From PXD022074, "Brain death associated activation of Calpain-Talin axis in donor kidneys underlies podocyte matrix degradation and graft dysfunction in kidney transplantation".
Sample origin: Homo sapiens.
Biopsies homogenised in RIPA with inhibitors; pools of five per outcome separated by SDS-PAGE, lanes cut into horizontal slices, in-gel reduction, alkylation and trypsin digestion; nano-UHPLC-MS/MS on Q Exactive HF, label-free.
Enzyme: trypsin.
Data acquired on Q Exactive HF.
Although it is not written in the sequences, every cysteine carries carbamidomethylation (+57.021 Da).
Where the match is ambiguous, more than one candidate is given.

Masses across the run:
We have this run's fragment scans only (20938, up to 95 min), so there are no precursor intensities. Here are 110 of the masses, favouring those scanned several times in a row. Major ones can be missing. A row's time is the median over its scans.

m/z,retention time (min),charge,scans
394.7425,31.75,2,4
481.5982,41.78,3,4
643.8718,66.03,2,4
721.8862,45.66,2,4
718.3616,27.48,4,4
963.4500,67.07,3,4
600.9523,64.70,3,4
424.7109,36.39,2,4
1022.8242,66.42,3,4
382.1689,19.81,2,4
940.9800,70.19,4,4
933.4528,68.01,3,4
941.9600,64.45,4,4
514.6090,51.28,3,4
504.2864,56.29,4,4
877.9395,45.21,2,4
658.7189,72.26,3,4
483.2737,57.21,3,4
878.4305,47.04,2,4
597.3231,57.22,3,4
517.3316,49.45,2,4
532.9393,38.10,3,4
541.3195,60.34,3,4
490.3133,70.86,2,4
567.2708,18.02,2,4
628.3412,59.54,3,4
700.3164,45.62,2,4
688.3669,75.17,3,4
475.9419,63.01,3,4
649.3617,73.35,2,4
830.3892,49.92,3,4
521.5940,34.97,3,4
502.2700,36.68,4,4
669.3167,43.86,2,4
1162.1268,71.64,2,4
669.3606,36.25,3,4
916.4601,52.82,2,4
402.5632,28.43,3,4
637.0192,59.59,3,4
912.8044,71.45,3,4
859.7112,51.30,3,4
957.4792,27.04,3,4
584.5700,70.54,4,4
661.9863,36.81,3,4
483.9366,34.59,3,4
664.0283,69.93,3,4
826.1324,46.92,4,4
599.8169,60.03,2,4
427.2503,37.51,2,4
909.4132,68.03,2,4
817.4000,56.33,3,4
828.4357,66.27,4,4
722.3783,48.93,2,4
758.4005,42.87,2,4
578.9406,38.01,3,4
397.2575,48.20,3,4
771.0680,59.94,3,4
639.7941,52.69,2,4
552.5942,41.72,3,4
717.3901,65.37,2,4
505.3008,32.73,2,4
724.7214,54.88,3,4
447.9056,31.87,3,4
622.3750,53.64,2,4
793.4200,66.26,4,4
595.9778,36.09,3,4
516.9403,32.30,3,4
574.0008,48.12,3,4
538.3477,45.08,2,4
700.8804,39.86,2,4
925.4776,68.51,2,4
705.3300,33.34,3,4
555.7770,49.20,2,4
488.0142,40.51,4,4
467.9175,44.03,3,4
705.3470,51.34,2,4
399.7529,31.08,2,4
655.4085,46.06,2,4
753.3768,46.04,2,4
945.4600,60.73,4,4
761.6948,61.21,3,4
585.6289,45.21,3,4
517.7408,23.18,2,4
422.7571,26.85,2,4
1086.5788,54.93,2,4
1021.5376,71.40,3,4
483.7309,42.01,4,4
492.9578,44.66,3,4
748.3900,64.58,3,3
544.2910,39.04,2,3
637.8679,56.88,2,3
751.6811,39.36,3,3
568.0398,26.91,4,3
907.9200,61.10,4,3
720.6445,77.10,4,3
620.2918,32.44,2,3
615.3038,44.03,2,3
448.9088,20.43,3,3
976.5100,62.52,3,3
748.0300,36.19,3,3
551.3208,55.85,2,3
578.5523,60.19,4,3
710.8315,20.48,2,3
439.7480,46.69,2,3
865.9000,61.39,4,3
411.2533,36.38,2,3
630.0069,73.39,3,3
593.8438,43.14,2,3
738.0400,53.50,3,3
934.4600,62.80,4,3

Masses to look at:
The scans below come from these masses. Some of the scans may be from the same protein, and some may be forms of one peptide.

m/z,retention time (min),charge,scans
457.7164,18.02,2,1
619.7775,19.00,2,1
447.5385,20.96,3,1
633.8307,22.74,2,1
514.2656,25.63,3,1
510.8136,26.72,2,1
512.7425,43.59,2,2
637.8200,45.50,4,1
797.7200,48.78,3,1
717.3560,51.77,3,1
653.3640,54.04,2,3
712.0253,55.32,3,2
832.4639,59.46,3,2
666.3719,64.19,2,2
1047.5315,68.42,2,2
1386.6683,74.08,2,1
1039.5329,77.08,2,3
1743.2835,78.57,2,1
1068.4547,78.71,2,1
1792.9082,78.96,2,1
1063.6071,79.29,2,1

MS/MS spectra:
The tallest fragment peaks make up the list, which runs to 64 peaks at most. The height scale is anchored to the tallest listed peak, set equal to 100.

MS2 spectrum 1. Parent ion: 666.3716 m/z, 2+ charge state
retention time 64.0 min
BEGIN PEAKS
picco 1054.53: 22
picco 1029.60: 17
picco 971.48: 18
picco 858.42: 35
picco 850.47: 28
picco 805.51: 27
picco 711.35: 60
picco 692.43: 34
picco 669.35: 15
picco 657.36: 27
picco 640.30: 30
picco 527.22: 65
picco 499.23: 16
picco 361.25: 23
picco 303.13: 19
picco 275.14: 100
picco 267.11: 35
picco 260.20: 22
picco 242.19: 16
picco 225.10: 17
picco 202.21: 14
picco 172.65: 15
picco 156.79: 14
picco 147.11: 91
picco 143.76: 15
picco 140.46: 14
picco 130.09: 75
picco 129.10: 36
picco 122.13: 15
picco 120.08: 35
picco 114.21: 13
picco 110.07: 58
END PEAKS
Peak identities:
- immonium H, 110.07
- immonium F, 120.08
- y_1-H2O, 129.10
- y_1-NH3, 130.09
- y_1, 147.11
- int. SH, 225.10
- y_2-H2O, 242.19
- y_2, 260.20
- a_2, 275.14
- b_2, 303.13
- y_3, 361.25
- a_4, 499.23
- b_4, 527.22
- b_5, 640.30
- prec-H2O++, 657.36
- y_6, 692.43
- b_6, 711.35
- y_7, 805.51
- b_7, 858.42
- b_8, 971.48
- y_9, 1029.60
- b_9-H2O, 1054.53
Suggested sequence: [+26.0157]-EFSHIAFLTIK - good

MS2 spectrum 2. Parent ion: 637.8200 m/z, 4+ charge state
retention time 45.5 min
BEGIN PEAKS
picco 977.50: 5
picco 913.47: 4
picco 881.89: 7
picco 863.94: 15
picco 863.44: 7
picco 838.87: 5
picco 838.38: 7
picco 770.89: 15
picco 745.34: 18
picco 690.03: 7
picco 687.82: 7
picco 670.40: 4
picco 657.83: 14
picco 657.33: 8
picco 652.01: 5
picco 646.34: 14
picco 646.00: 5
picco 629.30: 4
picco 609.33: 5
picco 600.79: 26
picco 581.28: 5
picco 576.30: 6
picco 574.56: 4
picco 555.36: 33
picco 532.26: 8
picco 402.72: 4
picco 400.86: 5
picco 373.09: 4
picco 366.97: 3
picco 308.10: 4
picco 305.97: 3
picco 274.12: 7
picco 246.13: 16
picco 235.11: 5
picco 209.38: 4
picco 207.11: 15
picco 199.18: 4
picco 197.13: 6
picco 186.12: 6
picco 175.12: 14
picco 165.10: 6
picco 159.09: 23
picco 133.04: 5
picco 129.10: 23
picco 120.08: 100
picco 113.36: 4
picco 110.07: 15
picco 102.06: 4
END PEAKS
Peak identities:
- immonium E, 102.06
- immonium H, 110.07
- immonium F, 120.08
- immonium C(cam), 133.04
- y_1, 175.12
- int. GK, 186.12
- int. CI-CO, 246.13
- int. CI, 274.12
- int. FC, 308.10
- y_11+++, 400.86
- y_7++, 402.72
- y_10++, 532.26
- y_11++, 600.79
- y_18+++, 652.01
- y_12++, 657.33
- y_12++ iso1, 657.83
- b_14++, 770.89
- y_16++, 863.44
- y_16++ iso1, 863.94
- y_18++, 977.50
Suggested sequence: GDFCIEVGKNLIHGSDSVESARR picked at isotope +2 - good

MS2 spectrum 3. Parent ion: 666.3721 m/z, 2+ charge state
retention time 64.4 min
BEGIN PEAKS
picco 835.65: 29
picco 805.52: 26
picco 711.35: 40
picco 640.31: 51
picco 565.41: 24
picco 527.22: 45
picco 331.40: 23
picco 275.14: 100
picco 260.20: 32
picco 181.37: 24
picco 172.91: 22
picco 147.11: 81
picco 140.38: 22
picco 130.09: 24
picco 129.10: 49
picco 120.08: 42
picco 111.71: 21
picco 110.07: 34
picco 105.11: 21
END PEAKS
The same precursor as scan 1 and at about the same time. Recurring here: that scan's b_4, b_5, b_6, y_1, y_2 and y_7.
Peak identities:
- immonium H, 110.07
- immonium F, 120.08
- y_1-H2O, 129.10
- y_1-NH3, 130.09
- y_1, 147.11
- y_2, 260.20
- a_2, 275.14
- b_4, 527.22
- b_5, 640.31
- b_6, 711.35
- y_7, 805.52
Suggested sequence: [+26.0157]-EFSHIAFLTIK - good

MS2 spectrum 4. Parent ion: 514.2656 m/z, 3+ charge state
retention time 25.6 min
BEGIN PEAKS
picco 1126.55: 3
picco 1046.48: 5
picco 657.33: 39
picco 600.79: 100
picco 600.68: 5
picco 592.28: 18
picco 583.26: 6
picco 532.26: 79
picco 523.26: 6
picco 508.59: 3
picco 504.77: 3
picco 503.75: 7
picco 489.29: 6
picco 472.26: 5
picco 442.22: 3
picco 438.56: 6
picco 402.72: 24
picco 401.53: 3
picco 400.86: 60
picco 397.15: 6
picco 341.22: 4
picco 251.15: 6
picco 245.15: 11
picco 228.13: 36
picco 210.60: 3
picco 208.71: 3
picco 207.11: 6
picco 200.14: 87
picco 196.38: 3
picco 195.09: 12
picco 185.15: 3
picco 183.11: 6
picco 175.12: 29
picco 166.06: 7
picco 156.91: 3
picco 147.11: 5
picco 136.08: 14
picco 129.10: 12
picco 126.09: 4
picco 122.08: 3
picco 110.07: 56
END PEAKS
Peak identities:
- immonium H, 110.07
- y_1, 175.12
- int. HG, 195.09
- a_2, 200.14
- b_2, 228.13
- y_4++, 245.15
- int. IH, 251.15
- b_3, 341.22
- int. HGSD, 397.15
- y_11+++, 400.86
- y_7++, 402.72
- y_12+++, 438.56
- y_4-NH3, 472.26
- y_4, 489.29
- y_9++, 503.75
- prec-NH3+++, 508.59
- y_10-H2O++, 523.26
- y_10++, 532.26
- y_11-NH3++, 592.28
- y_11++, 600.79
- y_12++, 657.33
- y_10-NH3, 1046.48
Suggested sequence: NLIHGSDSVESARR - firm

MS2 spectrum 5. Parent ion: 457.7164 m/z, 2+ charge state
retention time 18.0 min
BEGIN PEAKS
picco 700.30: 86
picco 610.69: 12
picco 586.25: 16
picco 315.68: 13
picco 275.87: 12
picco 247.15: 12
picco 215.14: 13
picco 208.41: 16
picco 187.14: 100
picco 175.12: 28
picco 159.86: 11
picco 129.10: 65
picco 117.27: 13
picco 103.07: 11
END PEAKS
Peak identities:
- y_1, 175.12
- a_2, 187.14
- b_2, 215.14
- y_4, 586.25
- y_5, 700.30
Suggested sequence: TLNNCHR - fair

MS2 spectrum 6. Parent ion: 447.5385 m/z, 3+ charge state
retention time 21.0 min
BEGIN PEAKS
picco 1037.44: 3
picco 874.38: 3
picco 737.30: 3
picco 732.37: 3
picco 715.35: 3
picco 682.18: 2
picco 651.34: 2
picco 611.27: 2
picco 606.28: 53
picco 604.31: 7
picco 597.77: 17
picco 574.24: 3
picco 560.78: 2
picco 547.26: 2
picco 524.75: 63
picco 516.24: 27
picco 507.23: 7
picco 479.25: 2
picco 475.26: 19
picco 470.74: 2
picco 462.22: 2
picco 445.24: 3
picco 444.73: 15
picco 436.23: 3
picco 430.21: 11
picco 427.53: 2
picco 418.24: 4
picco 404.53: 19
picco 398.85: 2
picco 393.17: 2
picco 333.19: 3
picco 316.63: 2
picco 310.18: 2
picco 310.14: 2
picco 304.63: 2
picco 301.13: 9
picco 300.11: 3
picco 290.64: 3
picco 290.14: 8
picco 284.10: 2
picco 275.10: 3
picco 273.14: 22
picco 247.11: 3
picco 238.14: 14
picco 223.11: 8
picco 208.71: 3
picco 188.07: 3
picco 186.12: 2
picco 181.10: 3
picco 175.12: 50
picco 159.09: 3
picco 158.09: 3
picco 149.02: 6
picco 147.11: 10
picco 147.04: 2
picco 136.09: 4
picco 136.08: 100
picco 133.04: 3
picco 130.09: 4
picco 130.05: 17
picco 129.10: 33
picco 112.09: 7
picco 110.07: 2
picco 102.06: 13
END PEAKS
Peak identities:
- a_1, 102.06
- immonium R-NH3, 112.09
- b_1, 130.05
- immonium C(cam), 133.04
- immonium Y, 136.08
- y_1-NH3, 158.09
- y_1, 175.12
- int. GK, 186.12
- y_4++, 238.14
- b_2-H2O, 275.10
- y_2, 290.14
- y_9+++, 404.53
- y_3, 418.24
- y_7-NH3++, 436.23
- y_7++, 444.73
- y_4, 475.26
- y_8-NH3++, 516.24
- y_8++, 524.75
- int. CRQE, 574.24
- y_9-NH3++, 597.77
- y_5, 604.31
- y_9++, 606.28
- y_6, 732.37
- b_5, 737.30
Suggested sequence: [+42.0106]-SYCRQEGKDR - firm

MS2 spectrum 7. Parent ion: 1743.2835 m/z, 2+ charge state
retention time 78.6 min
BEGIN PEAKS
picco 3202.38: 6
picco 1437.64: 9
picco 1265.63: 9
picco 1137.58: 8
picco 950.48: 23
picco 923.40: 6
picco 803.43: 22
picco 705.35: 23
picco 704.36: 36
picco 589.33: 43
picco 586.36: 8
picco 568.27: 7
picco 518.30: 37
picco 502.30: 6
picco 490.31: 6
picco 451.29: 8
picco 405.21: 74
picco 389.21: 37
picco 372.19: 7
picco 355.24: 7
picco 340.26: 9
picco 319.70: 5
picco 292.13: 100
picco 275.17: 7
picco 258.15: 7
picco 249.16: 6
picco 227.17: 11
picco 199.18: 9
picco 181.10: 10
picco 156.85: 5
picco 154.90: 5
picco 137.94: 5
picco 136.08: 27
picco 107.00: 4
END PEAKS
Peak identities:
- immonium Y, 136.08
- int. IL-CO, 199.18
- int. IL, 227.17
- y_2-NH3, 258.15
- y_2, 275.17
- b_2, 292.13
- int. ILL, 340.26
- int. QIL, 355.24
- y_3-NH3, 372.19
- y_3, 389.21
- b_3, 405.21
- y_4, 502.30
- b_4, 518.30
- y_5, 589.33
- y_6, 704.36
- y_7, 803.43
- y_8, 950.48
- y_10, 1265.63
- y_12, 1437.64
Suggested sequence: YQILLYNGDVDMACNFMGDEWFVDSLNQK - good

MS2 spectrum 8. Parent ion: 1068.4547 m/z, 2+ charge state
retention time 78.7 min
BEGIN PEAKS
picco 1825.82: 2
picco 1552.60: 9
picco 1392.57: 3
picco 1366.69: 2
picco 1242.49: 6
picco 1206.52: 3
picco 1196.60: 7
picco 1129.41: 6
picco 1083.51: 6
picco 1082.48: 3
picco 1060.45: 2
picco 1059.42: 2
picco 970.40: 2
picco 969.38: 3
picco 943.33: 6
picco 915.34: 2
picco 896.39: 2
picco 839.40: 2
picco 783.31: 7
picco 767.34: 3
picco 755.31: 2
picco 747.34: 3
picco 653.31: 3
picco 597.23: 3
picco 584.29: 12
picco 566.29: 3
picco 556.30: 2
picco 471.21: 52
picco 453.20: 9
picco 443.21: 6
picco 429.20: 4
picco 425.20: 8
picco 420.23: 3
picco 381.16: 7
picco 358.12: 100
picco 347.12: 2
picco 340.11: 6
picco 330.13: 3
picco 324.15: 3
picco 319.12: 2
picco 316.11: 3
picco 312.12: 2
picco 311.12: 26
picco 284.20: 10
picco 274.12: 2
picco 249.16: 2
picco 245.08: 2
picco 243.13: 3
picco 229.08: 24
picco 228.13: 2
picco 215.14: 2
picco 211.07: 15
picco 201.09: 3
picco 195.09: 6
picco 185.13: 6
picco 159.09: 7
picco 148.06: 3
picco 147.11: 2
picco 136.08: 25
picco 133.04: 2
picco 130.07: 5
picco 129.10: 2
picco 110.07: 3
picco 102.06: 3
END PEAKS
Peak identities:
- immonium E, 102.06
- immonium H, 110.07
- immonium C(cam), 133.04
- immonium Y, 136.08
- y_1, 148.06
- immonium W, 159.09
- int. GH, 195.09
- a_2, 201.09
- b_2-H2O, 211.07
- int. EL-CO, 215.14
- b_2, 229.08
- int. EL, 243.13
- int. DE, 245.08
- int. LC, 274.12
- y_2, 311.12
- int. CW-CO, 319.12
- int. HW, 324.15
- a_3, 330.13
- b_3-H2O, 340.11
- int. CW, 347.12
- b_3, 358.12
- int. GHW, 381.16
- a_4, 443.21
- b_4-H2O, 453.20
- b_4, 471.21
- a_5, 556.30
- b_5-H2O, 566.29
- b_5, 584.29
- y_5, 747.34
- y_10, 1206.52
- y_11, 1392.57
- y_12, 1552.60
Suggested sequence: [+42.0106]-ADELLCWEDSAGHWLYE - good

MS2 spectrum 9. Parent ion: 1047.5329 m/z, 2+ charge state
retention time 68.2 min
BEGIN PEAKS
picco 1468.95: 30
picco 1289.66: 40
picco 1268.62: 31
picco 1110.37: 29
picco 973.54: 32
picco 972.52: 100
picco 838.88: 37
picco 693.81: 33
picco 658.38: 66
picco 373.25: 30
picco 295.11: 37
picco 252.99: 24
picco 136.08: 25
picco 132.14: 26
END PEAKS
Peak identities:
- immonium Y, 136.08
- b_2, 295.11
- y_3, 373.25
- y_6, 658.38
- y_8, 972.52
- y_11, 1289.66
Suggested sequence: YMASGPVVAM[+15.9949]VWQGLDVVR - good

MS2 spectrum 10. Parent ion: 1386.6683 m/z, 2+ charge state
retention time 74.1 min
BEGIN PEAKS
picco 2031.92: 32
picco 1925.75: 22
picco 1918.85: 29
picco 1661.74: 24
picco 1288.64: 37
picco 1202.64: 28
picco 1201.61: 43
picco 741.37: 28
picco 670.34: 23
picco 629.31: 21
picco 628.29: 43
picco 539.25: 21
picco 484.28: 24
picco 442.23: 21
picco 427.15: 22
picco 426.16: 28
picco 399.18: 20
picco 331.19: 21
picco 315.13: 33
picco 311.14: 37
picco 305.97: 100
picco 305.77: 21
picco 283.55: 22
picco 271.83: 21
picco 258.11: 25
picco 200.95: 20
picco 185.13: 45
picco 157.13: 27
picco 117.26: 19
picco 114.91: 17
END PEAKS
Peak identities:
- a_2, 157.13
- b_2, 185.13
- int. QAD, 315.13
- b_4, 442.23
- b_6, 628.29
- b_7, 741.37
- y_11, 1201.61
- y_12, 1288.64
- y_15, 1661.74
- y_17, 1918.85
- y_18, 2031.92
Suggested sequence: AIEQADLLQEEDESPRSVLEEMGLA - good

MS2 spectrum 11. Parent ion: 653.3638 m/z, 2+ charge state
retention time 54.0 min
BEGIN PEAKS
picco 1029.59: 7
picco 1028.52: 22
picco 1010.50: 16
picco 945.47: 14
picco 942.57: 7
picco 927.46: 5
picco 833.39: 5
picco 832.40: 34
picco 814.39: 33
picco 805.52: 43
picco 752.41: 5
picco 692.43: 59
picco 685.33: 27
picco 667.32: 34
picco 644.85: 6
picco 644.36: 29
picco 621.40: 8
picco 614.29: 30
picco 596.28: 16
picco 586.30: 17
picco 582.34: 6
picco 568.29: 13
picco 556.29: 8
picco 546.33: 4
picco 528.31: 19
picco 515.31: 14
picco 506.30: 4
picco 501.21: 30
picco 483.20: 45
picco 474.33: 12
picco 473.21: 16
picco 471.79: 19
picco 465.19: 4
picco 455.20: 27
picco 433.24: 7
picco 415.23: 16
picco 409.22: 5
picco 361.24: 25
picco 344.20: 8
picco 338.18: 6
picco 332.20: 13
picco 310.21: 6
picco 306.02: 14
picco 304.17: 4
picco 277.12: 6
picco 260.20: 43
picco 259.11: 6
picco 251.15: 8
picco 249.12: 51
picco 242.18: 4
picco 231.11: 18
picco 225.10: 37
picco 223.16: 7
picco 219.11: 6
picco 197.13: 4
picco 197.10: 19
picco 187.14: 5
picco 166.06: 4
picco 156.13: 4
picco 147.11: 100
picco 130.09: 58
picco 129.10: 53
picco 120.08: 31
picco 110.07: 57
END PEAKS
Relative to scan 1, the neutral mass is about 26.02 Da lighter. The peaks in common include that scan's y_1, y_2, y_3, y_6 and y_7. Shifted by that mass: scan 1's b_2 to 277.12, b_4 to 501.21, b_5 to 614.29, b_6 to 685.33, b_7 to 832.40.
Peak identities:
- immonium H, 110.07
- immonium F, 120.08
- y_1-H2O, 129.10
- y_1-NH3, 130.09
- y_1, 147.11
- int. SH-CO, 197.10
- int. AF, 219.11
- int. HI-CO, 223.16
- int. SH, 225.10
- y_2-H2O, 242.18
- a_2, 249.12
- int. HI, 251.15
- b_2-H2O, 259.11
- y_2, 260.20
- b_2, 277.12
- int. IAF, 332.20
- y_3, 361.24
- int. SHIA, 409.22
- int. AFLT, 433.24
- y_8++, 471.79
- a_4, 473.21
- y_4, 474.33
- b_4-H2O, 483.20
- b_4, 501.21
- y_9-H2O++, 506.30
- y_9++, 515.31
- a_5, 586.30
- b_5-H2O, 596.28
- b_5, 614.29
- y_5, 621.40
- prec-H2O++, 644.36
- prec-NH3++, 644.85
- b_6-H2O, 667.32
- b_6, 685.33
- y_6, 692.43
- y_7, 805.52
- b_7-H2O, 814.39
- b_7, 832.40
- b_8-H2O, 927.46
- y_8, 942.57
- b_9-H2O, 1028.52
Suggested sequence: EFSHIAFLTIK - firm

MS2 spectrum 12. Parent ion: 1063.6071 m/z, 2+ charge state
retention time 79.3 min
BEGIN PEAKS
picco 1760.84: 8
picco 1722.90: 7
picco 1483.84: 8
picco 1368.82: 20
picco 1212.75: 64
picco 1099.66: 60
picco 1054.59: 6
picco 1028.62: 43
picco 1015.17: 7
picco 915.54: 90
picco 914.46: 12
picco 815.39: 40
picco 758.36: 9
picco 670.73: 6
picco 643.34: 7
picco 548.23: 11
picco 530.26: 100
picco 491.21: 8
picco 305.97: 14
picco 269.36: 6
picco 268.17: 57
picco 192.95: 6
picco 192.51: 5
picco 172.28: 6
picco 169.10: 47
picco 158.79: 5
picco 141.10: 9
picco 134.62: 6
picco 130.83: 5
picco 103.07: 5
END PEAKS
Peak identities:
- a_2, 141.10
- b_2, 169.10
- b_3, 268.17
- b_5, 530.26
- b_6, 643.34
- b_7, 758.36
- b_8, 815.39
- b_9, 914.46
- y_9, 915.54
- y_10, 1028.62
- prec-H2O++, 1054.59
- y_11, 1099.66
- y_12, 1212.75
- y_14, 1368.82
- y_15, 1483.84
Suggested sequence: [+26.0157]-AAVFDLDGVLALPAVFGVLGR - good

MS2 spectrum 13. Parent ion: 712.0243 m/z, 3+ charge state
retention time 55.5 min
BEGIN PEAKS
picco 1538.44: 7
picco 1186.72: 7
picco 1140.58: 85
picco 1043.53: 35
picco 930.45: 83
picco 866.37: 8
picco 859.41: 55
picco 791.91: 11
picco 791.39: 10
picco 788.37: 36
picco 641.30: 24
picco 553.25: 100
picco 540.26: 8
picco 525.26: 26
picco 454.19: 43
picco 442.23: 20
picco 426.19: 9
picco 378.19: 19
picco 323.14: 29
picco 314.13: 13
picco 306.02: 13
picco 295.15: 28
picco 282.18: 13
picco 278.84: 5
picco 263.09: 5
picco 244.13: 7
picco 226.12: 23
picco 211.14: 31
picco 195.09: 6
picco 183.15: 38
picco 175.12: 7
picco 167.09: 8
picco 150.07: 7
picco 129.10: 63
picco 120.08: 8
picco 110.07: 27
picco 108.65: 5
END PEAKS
Peak identities:
- immonium H, 110.07
- immonium F, 120.08
- int. GH-CO, 167.09
- y_1, 175.12
- int. PL-CO, 183.15
- int. GH, 195.09
- int. PL, 211.14
- int. DK, 244.13
- int. PLA, 282.18
- a_4, 295.15
- int. PTD, 314.13
- b_4, 323.14
- a_5, 426.19
- int. PTDK, 442.23
- b_5, 454.19
- a_6, 525.26
- y_4, 540.26
- b_6, 553.25
- y_5, 641.30
- y_6, 788.37
- y_14++, 791.39
- y_7, 859.41
- b_9, 866.37
- y_8, 930.45
- y_9, 1043.53
- y_10, 1140.58
Suggested sequence: GAGHMVPTDKPLAAFTMFSR - firm

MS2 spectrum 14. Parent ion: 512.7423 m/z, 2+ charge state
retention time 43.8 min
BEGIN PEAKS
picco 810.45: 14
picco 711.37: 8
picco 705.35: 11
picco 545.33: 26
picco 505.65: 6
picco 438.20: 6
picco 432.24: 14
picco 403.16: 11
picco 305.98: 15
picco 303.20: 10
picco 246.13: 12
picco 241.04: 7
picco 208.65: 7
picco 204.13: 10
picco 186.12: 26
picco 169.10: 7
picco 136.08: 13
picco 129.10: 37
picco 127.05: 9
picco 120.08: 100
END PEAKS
Peak identities:
- immonium F, 120.08
- y_1-H2O, 129.10
- y_2-H2O, 186.12
- y_2, 204.13
- y_3, 303.20
- int. CIE, 403.16
- y_4, 432.24
- y_5, 545.33
- y_6, 705.35
Suggested sequence: GDFCIEVGK - firm

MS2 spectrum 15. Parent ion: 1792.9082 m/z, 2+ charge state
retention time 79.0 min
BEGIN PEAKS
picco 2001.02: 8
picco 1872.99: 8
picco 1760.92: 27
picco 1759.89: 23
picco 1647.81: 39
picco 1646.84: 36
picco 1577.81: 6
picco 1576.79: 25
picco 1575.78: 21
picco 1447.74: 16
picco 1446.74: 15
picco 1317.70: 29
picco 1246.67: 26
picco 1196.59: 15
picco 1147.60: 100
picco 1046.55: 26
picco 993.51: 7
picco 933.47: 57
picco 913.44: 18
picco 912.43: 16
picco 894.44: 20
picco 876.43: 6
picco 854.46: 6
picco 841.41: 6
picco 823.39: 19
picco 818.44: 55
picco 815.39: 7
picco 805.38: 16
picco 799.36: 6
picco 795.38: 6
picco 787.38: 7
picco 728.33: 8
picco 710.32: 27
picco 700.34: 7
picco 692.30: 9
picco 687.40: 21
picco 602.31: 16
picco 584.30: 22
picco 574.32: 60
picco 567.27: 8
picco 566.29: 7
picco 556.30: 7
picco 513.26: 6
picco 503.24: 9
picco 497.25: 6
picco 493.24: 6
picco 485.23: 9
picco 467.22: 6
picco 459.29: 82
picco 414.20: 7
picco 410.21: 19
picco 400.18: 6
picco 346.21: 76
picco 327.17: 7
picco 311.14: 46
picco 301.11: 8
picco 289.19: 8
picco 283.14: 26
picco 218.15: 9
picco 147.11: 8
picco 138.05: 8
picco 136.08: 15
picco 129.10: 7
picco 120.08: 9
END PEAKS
Peak identities:
- immonium F, 120.08
- y_1-H2O, 129.10
- immonium Y, 136.08
- y_1, 147.11
- y_2, 218.15
- a_2, 283.14
- y_3, 289.19
- int. NAD, 301.11
- b_2, 311.14
- y_4, 346.21
- int. VNAD, 400.18
- b_3, 410.21
- y_5, 459.29
- y_6-H2O, 556.30
- y_6, 574.32
- y_7, 687.40
- b_7-H2O, 710.32
- b_7, 728.33
- y_8, 818.44
- b_8-H2O, 823.39
- b_8, 841.41
- b_9-H2O, 894.44
- b_9, 912.43
- b_9 iso1, 913.44
- y_9, 933.47
- b_10-H2O, 993.51
- y_10, 1046.55
- y_11, 1147.60
- b_12, 1196.59
- y_12, 1246.67
- y_13, 1317.70
- y_14, 1446.74
- y_14 iso1, 1447.74
- y_15, 1575.78
- y_15 iso1, 1576.79
- y_16, 1646.84
- y_17, 1759.89
- y_18, 1872.99
Suggested sequence: YFVSSGSIAVNADSSVQLLAEEAVTLDMLDLGAAK - firm

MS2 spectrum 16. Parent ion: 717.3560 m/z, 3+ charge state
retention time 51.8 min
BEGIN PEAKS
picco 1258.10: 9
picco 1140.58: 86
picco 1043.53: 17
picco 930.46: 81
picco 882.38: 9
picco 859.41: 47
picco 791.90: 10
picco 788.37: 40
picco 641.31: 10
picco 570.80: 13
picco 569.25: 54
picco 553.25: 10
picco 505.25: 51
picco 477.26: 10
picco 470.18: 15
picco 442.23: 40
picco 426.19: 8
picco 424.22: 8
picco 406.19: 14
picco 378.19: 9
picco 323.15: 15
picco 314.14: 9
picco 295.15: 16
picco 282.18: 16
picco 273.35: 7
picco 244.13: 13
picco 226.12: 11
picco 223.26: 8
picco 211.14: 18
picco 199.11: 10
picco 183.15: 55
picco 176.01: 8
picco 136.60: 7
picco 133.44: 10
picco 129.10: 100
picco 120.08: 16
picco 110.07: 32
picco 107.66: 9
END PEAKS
Against scan 13, the neutral mass is about 16.00 Da heavier. Recurring here: scan 13's b_4, y_5, y_6, y_7, y_8, y_9 and y_10. Moved by the same mass: that scan's b_5 to 470.18, b_6 to 569.25, b_9 to 882.38.
Peak identities:
- immonium H, 110.07
- immonium F, 120.08
- int. PL-CO, 183.15
- int. PT, 199.11
- int. PL, 211.14
- int. DK, 244.13
- int. PLA, 282.18
- a_4, 295.15
- int. PTD, 314.14
- b_4, 323.15
- b_5-CH4SO, 406.19
- int. PTDK, 442.23
- b_5, 470.18
- b_6-CH4SO, 505.25
- b_6, 569.25
- y_10++, 570.80
- y_5, 641.31
- y_6, 788.37
- y_7, 859.41
- b_9, 882.38
- y_8, 930.46
- y_9, 1043.53
- y_10, 1140.58
Suggested sequence: GAGHM[+15.9949]VPTDKPLAAFTMFSR - firm

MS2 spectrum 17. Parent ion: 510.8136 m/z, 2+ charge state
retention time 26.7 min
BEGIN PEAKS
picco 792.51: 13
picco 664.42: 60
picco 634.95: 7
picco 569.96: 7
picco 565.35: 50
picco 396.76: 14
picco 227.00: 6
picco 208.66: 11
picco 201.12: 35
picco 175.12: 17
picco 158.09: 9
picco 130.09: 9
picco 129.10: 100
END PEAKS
Peak identities:
- y_1-NH3, 158.09
- y_1, 175.12
- a_2, 201.12
- y_6++, 396.76
- y_4, 565.35
- y_5, 664.42
- y_6, 792.51
Suggested sequence: DLKVVYKR - firm

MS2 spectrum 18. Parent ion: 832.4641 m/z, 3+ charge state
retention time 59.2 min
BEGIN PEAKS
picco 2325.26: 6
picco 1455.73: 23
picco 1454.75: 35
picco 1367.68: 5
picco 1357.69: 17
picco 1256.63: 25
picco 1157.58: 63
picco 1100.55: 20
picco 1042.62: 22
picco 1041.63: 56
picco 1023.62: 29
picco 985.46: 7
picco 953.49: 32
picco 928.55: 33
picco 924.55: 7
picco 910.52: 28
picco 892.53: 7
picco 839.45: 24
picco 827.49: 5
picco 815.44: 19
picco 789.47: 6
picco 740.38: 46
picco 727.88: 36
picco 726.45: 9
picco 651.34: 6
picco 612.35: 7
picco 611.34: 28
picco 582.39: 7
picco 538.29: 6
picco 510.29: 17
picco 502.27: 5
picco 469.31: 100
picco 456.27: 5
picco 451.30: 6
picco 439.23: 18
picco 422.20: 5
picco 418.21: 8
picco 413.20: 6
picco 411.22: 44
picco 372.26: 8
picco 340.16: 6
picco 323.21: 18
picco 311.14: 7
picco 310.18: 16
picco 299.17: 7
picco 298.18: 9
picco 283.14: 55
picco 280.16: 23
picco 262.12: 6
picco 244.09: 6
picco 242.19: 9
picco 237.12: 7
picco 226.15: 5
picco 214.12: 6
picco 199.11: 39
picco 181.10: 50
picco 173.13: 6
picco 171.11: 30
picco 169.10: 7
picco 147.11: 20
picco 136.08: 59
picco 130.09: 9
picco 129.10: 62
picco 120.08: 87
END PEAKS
Peak identities:
- immonium F, 120.08
- y_1-H2O, 129.10
- y_1-NH3, 130.09
- immonium Y, 136.08
- y_1, 147.11
- int. LG, 171.11
- int. PT-H2O, 181.10
- int. PT, 199.11
- int. NV, 214.12
- b_2, 242.19
- int. PTV-H2O, 280.16
- int. PTV, 298.18
- int. LGQ, 299.17
- y_2, 310.18
- y_3, 411.22
- int. VGFN, 418.21
- y_4, 510.29
- y_5, 611.34
- b_7, 726.45
- y_13++, 727.88
- y_6, 740.38
- b_8, 827.49
- y_7, 839.45
- b_9, 928.55
- y_8, 953.49
- b_10-H2O, 1023.62
- b_10, 1041.63
- y_10, 1157.58
- y_12, 1357.69
- y_13, 1454.75
Suggested sequence: LKLGQSVTTIPTVGFNVETVTYK - firm

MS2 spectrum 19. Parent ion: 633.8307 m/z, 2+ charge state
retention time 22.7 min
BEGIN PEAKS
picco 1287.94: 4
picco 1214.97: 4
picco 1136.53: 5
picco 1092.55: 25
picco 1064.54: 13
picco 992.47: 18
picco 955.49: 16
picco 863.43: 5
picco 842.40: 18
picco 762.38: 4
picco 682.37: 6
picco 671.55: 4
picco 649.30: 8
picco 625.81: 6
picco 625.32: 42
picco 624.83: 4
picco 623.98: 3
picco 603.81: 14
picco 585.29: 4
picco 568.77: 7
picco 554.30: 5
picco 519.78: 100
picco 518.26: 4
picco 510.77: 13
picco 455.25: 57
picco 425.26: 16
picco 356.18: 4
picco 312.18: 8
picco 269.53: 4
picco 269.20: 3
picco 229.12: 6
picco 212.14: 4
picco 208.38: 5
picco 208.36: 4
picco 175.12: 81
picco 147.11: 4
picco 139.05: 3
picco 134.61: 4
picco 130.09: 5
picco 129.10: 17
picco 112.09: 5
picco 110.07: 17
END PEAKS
Peak identities:
- immonium H, 110.07
- immonium R-NH3, 112.09
- y_1, 175.12
- b_2, 229.12
- y_2, 312.18
- y_3, 425.26
- y_7++, 455.25
- y_8-H2O++, 510.77
- y_8++, 519.78
- y_4, 554.30
- y_9-NH3++, 568.77
- b_5, 585.29
- prec-H2O++, 624.83
- prec-NH3++, 625.32
- y_5, 682.37
- b_7, 842.40
- b_8, 955.49
- a_9, 1064.54
- b_9, 1092.55
- y_9-NH3, 1136.53
Suggested sequence: IDEARQELHR - firm

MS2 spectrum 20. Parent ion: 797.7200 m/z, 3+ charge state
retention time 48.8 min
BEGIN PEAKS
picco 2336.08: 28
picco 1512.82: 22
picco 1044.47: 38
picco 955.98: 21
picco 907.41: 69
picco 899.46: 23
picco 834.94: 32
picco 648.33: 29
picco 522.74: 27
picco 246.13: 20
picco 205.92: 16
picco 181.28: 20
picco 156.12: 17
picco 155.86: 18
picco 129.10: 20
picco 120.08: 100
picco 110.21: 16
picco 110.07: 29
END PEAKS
Peak identities:
- immonium H, 110.07
- immonium F, 120.08
- y_10++, 522.74
- y_6, 648.33
- y_16++, 834.94
- y_17++, 899.46
- y_9, 907.41
- y_18++, 955.98
- y_10, 1044.47
Suggested sequence: GDFCIEVGKNLIHGSDSVESAR picked at isotope +1 - good

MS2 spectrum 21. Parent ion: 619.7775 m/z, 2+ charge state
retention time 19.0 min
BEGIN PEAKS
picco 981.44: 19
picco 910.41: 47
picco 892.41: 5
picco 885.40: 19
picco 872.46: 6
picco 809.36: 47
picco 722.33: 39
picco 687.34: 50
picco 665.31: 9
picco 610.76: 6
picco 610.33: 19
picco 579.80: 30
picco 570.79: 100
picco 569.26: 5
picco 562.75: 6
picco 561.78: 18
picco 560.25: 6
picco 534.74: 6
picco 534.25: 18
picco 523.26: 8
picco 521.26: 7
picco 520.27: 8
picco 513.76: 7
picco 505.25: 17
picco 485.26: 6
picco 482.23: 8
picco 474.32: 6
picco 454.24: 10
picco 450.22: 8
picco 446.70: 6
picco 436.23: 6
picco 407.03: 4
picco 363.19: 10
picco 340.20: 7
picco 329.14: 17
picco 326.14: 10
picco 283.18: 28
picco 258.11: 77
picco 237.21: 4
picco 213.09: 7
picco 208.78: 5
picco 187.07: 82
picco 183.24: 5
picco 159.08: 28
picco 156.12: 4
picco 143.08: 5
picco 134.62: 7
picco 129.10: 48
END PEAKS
Peak identities:
- y_1-H2O, 129.10
- int. AA, 143.08
- a_2, 159.08
- b_2, 187.07
- b_3, 258.11
- b_4, 329.14
- y_3, 363.19
- y_10-H2O++, 446.70
- y_4, 450.22
- y_11-H2O++, 482.23
- y_5, 521.26
- y_7, 665.31
- y_8, 722.33
- y_9, 809.36
- y_10-H2O, 892.41
- y_10, 910.41
- y_11, 981.44
Suggested sequence: DAAATSGGSASSEK - firm

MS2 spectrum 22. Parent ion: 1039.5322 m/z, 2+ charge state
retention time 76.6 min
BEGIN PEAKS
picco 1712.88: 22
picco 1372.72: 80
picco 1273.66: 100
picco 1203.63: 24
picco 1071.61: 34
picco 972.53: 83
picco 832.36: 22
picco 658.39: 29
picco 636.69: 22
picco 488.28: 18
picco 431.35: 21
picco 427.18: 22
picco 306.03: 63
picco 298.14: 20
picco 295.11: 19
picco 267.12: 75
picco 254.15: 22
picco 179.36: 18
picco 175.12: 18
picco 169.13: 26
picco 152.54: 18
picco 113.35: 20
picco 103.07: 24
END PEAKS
Relative to scan 9, the neutral mass is about 16.00 Da lighter. Recurring here: that scan's b_2, y_6 and y_8. Shifted by that mass: that scan's y_11 to 1273.66.
Peak identities:
- y_1, 175.12
- int. GPV, 254.15
- a_2, 267.12
- b_2, 295.11
- y_4, 488.28
- y_6, 658.39
- y_8, 972.53
- y_9, 1071.61
- y_11, 1273.66
- y_12, 1372.72
Suggested sequence: YMASGPVVAMVWQGLDVVR - good

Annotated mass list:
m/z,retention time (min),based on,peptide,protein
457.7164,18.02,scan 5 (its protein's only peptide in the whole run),TLNNCHR (uncertain),"RNASE3, if the peptide is right (rests on one peptide)"
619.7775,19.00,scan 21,DAAATSGGSASSEK,ETFA
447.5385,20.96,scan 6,[+42.0106]-SYCRQEGKDR,CHCHD4
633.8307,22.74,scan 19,IDEARQELHR,ARF6
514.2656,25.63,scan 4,NLIHGSDSVESARR,NME3
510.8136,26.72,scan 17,DLKVVYKR,AP1S1
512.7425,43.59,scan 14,GDFCIEVGK,NME3
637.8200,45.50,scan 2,GDFCIEVGKNLIHGSDSVESARR picked at isotope +2,NME3
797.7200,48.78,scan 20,GDFCIEVGKNLIHGSDSVESAR picked at isotope +1,NME3
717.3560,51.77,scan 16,GAGHM[+15.9949]VPTDKPLAAFTMFSR,CTSA
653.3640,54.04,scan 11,EFSHIAFLTIK,CTSA
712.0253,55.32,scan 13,GAGHMVPTDKPLAAFTMFSR,CTSA
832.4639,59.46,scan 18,LKLGQSVTTIPTVGFNVETVTYK,ARF6
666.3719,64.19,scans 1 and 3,[+26.0157]-EFSHIAFLTIK,CTSA
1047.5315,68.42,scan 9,YMASGPVVAM[+15.9949]VWQGLDVVR,NME3
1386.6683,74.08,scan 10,AIEQADLLQEEDESPRSVLEEMGLA,AP1S1
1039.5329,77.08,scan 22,YMASGPVVAMVWQGLDVVR,NME3
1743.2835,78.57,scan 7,YQILLYNGDVDMACNFMGDEWFVDSLNQK,CTSA
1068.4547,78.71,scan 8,[+42.0106]-ADELLCWEDSAGHWLYE,NME3
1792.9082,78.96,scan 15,YFVSSGSIAVNADSSVQLLAEEAVTLDMLDLGAAK,ATP5F1D
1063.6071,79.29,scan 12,[+26.0157]-AAVFDLDGVLALPAVFGVLGR,EPHX2

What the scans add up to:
- Scans 1, 3, 7, 11, 13 and 16: 3 peptides of Lysosomal protective protein (CTSA, P10619). These scans cover residues 390-418 and 443-473 of its 480 residues.
- Scans 2, 4, 8, 9, 14, 20 and 22: 6 peptides of Nucleoside diphosphate kinase 3 (NME3, Q13232). These scans cover residues 84-102, 123-145 and 153-169 of its 169 residues.
- Scans 10 and 17: 2 peptides of AP-1 complex subunit sigma-1A (AP1S1, P61966). These scans cover residues 54-61 and 134-158 of its 158 residues.
- Scans 18 and 19: 2 peptides of ADP-ribosylation factor 6 (ARF6, P62330). These scans cover residues 33-55 and 96-105 of its 175 residues.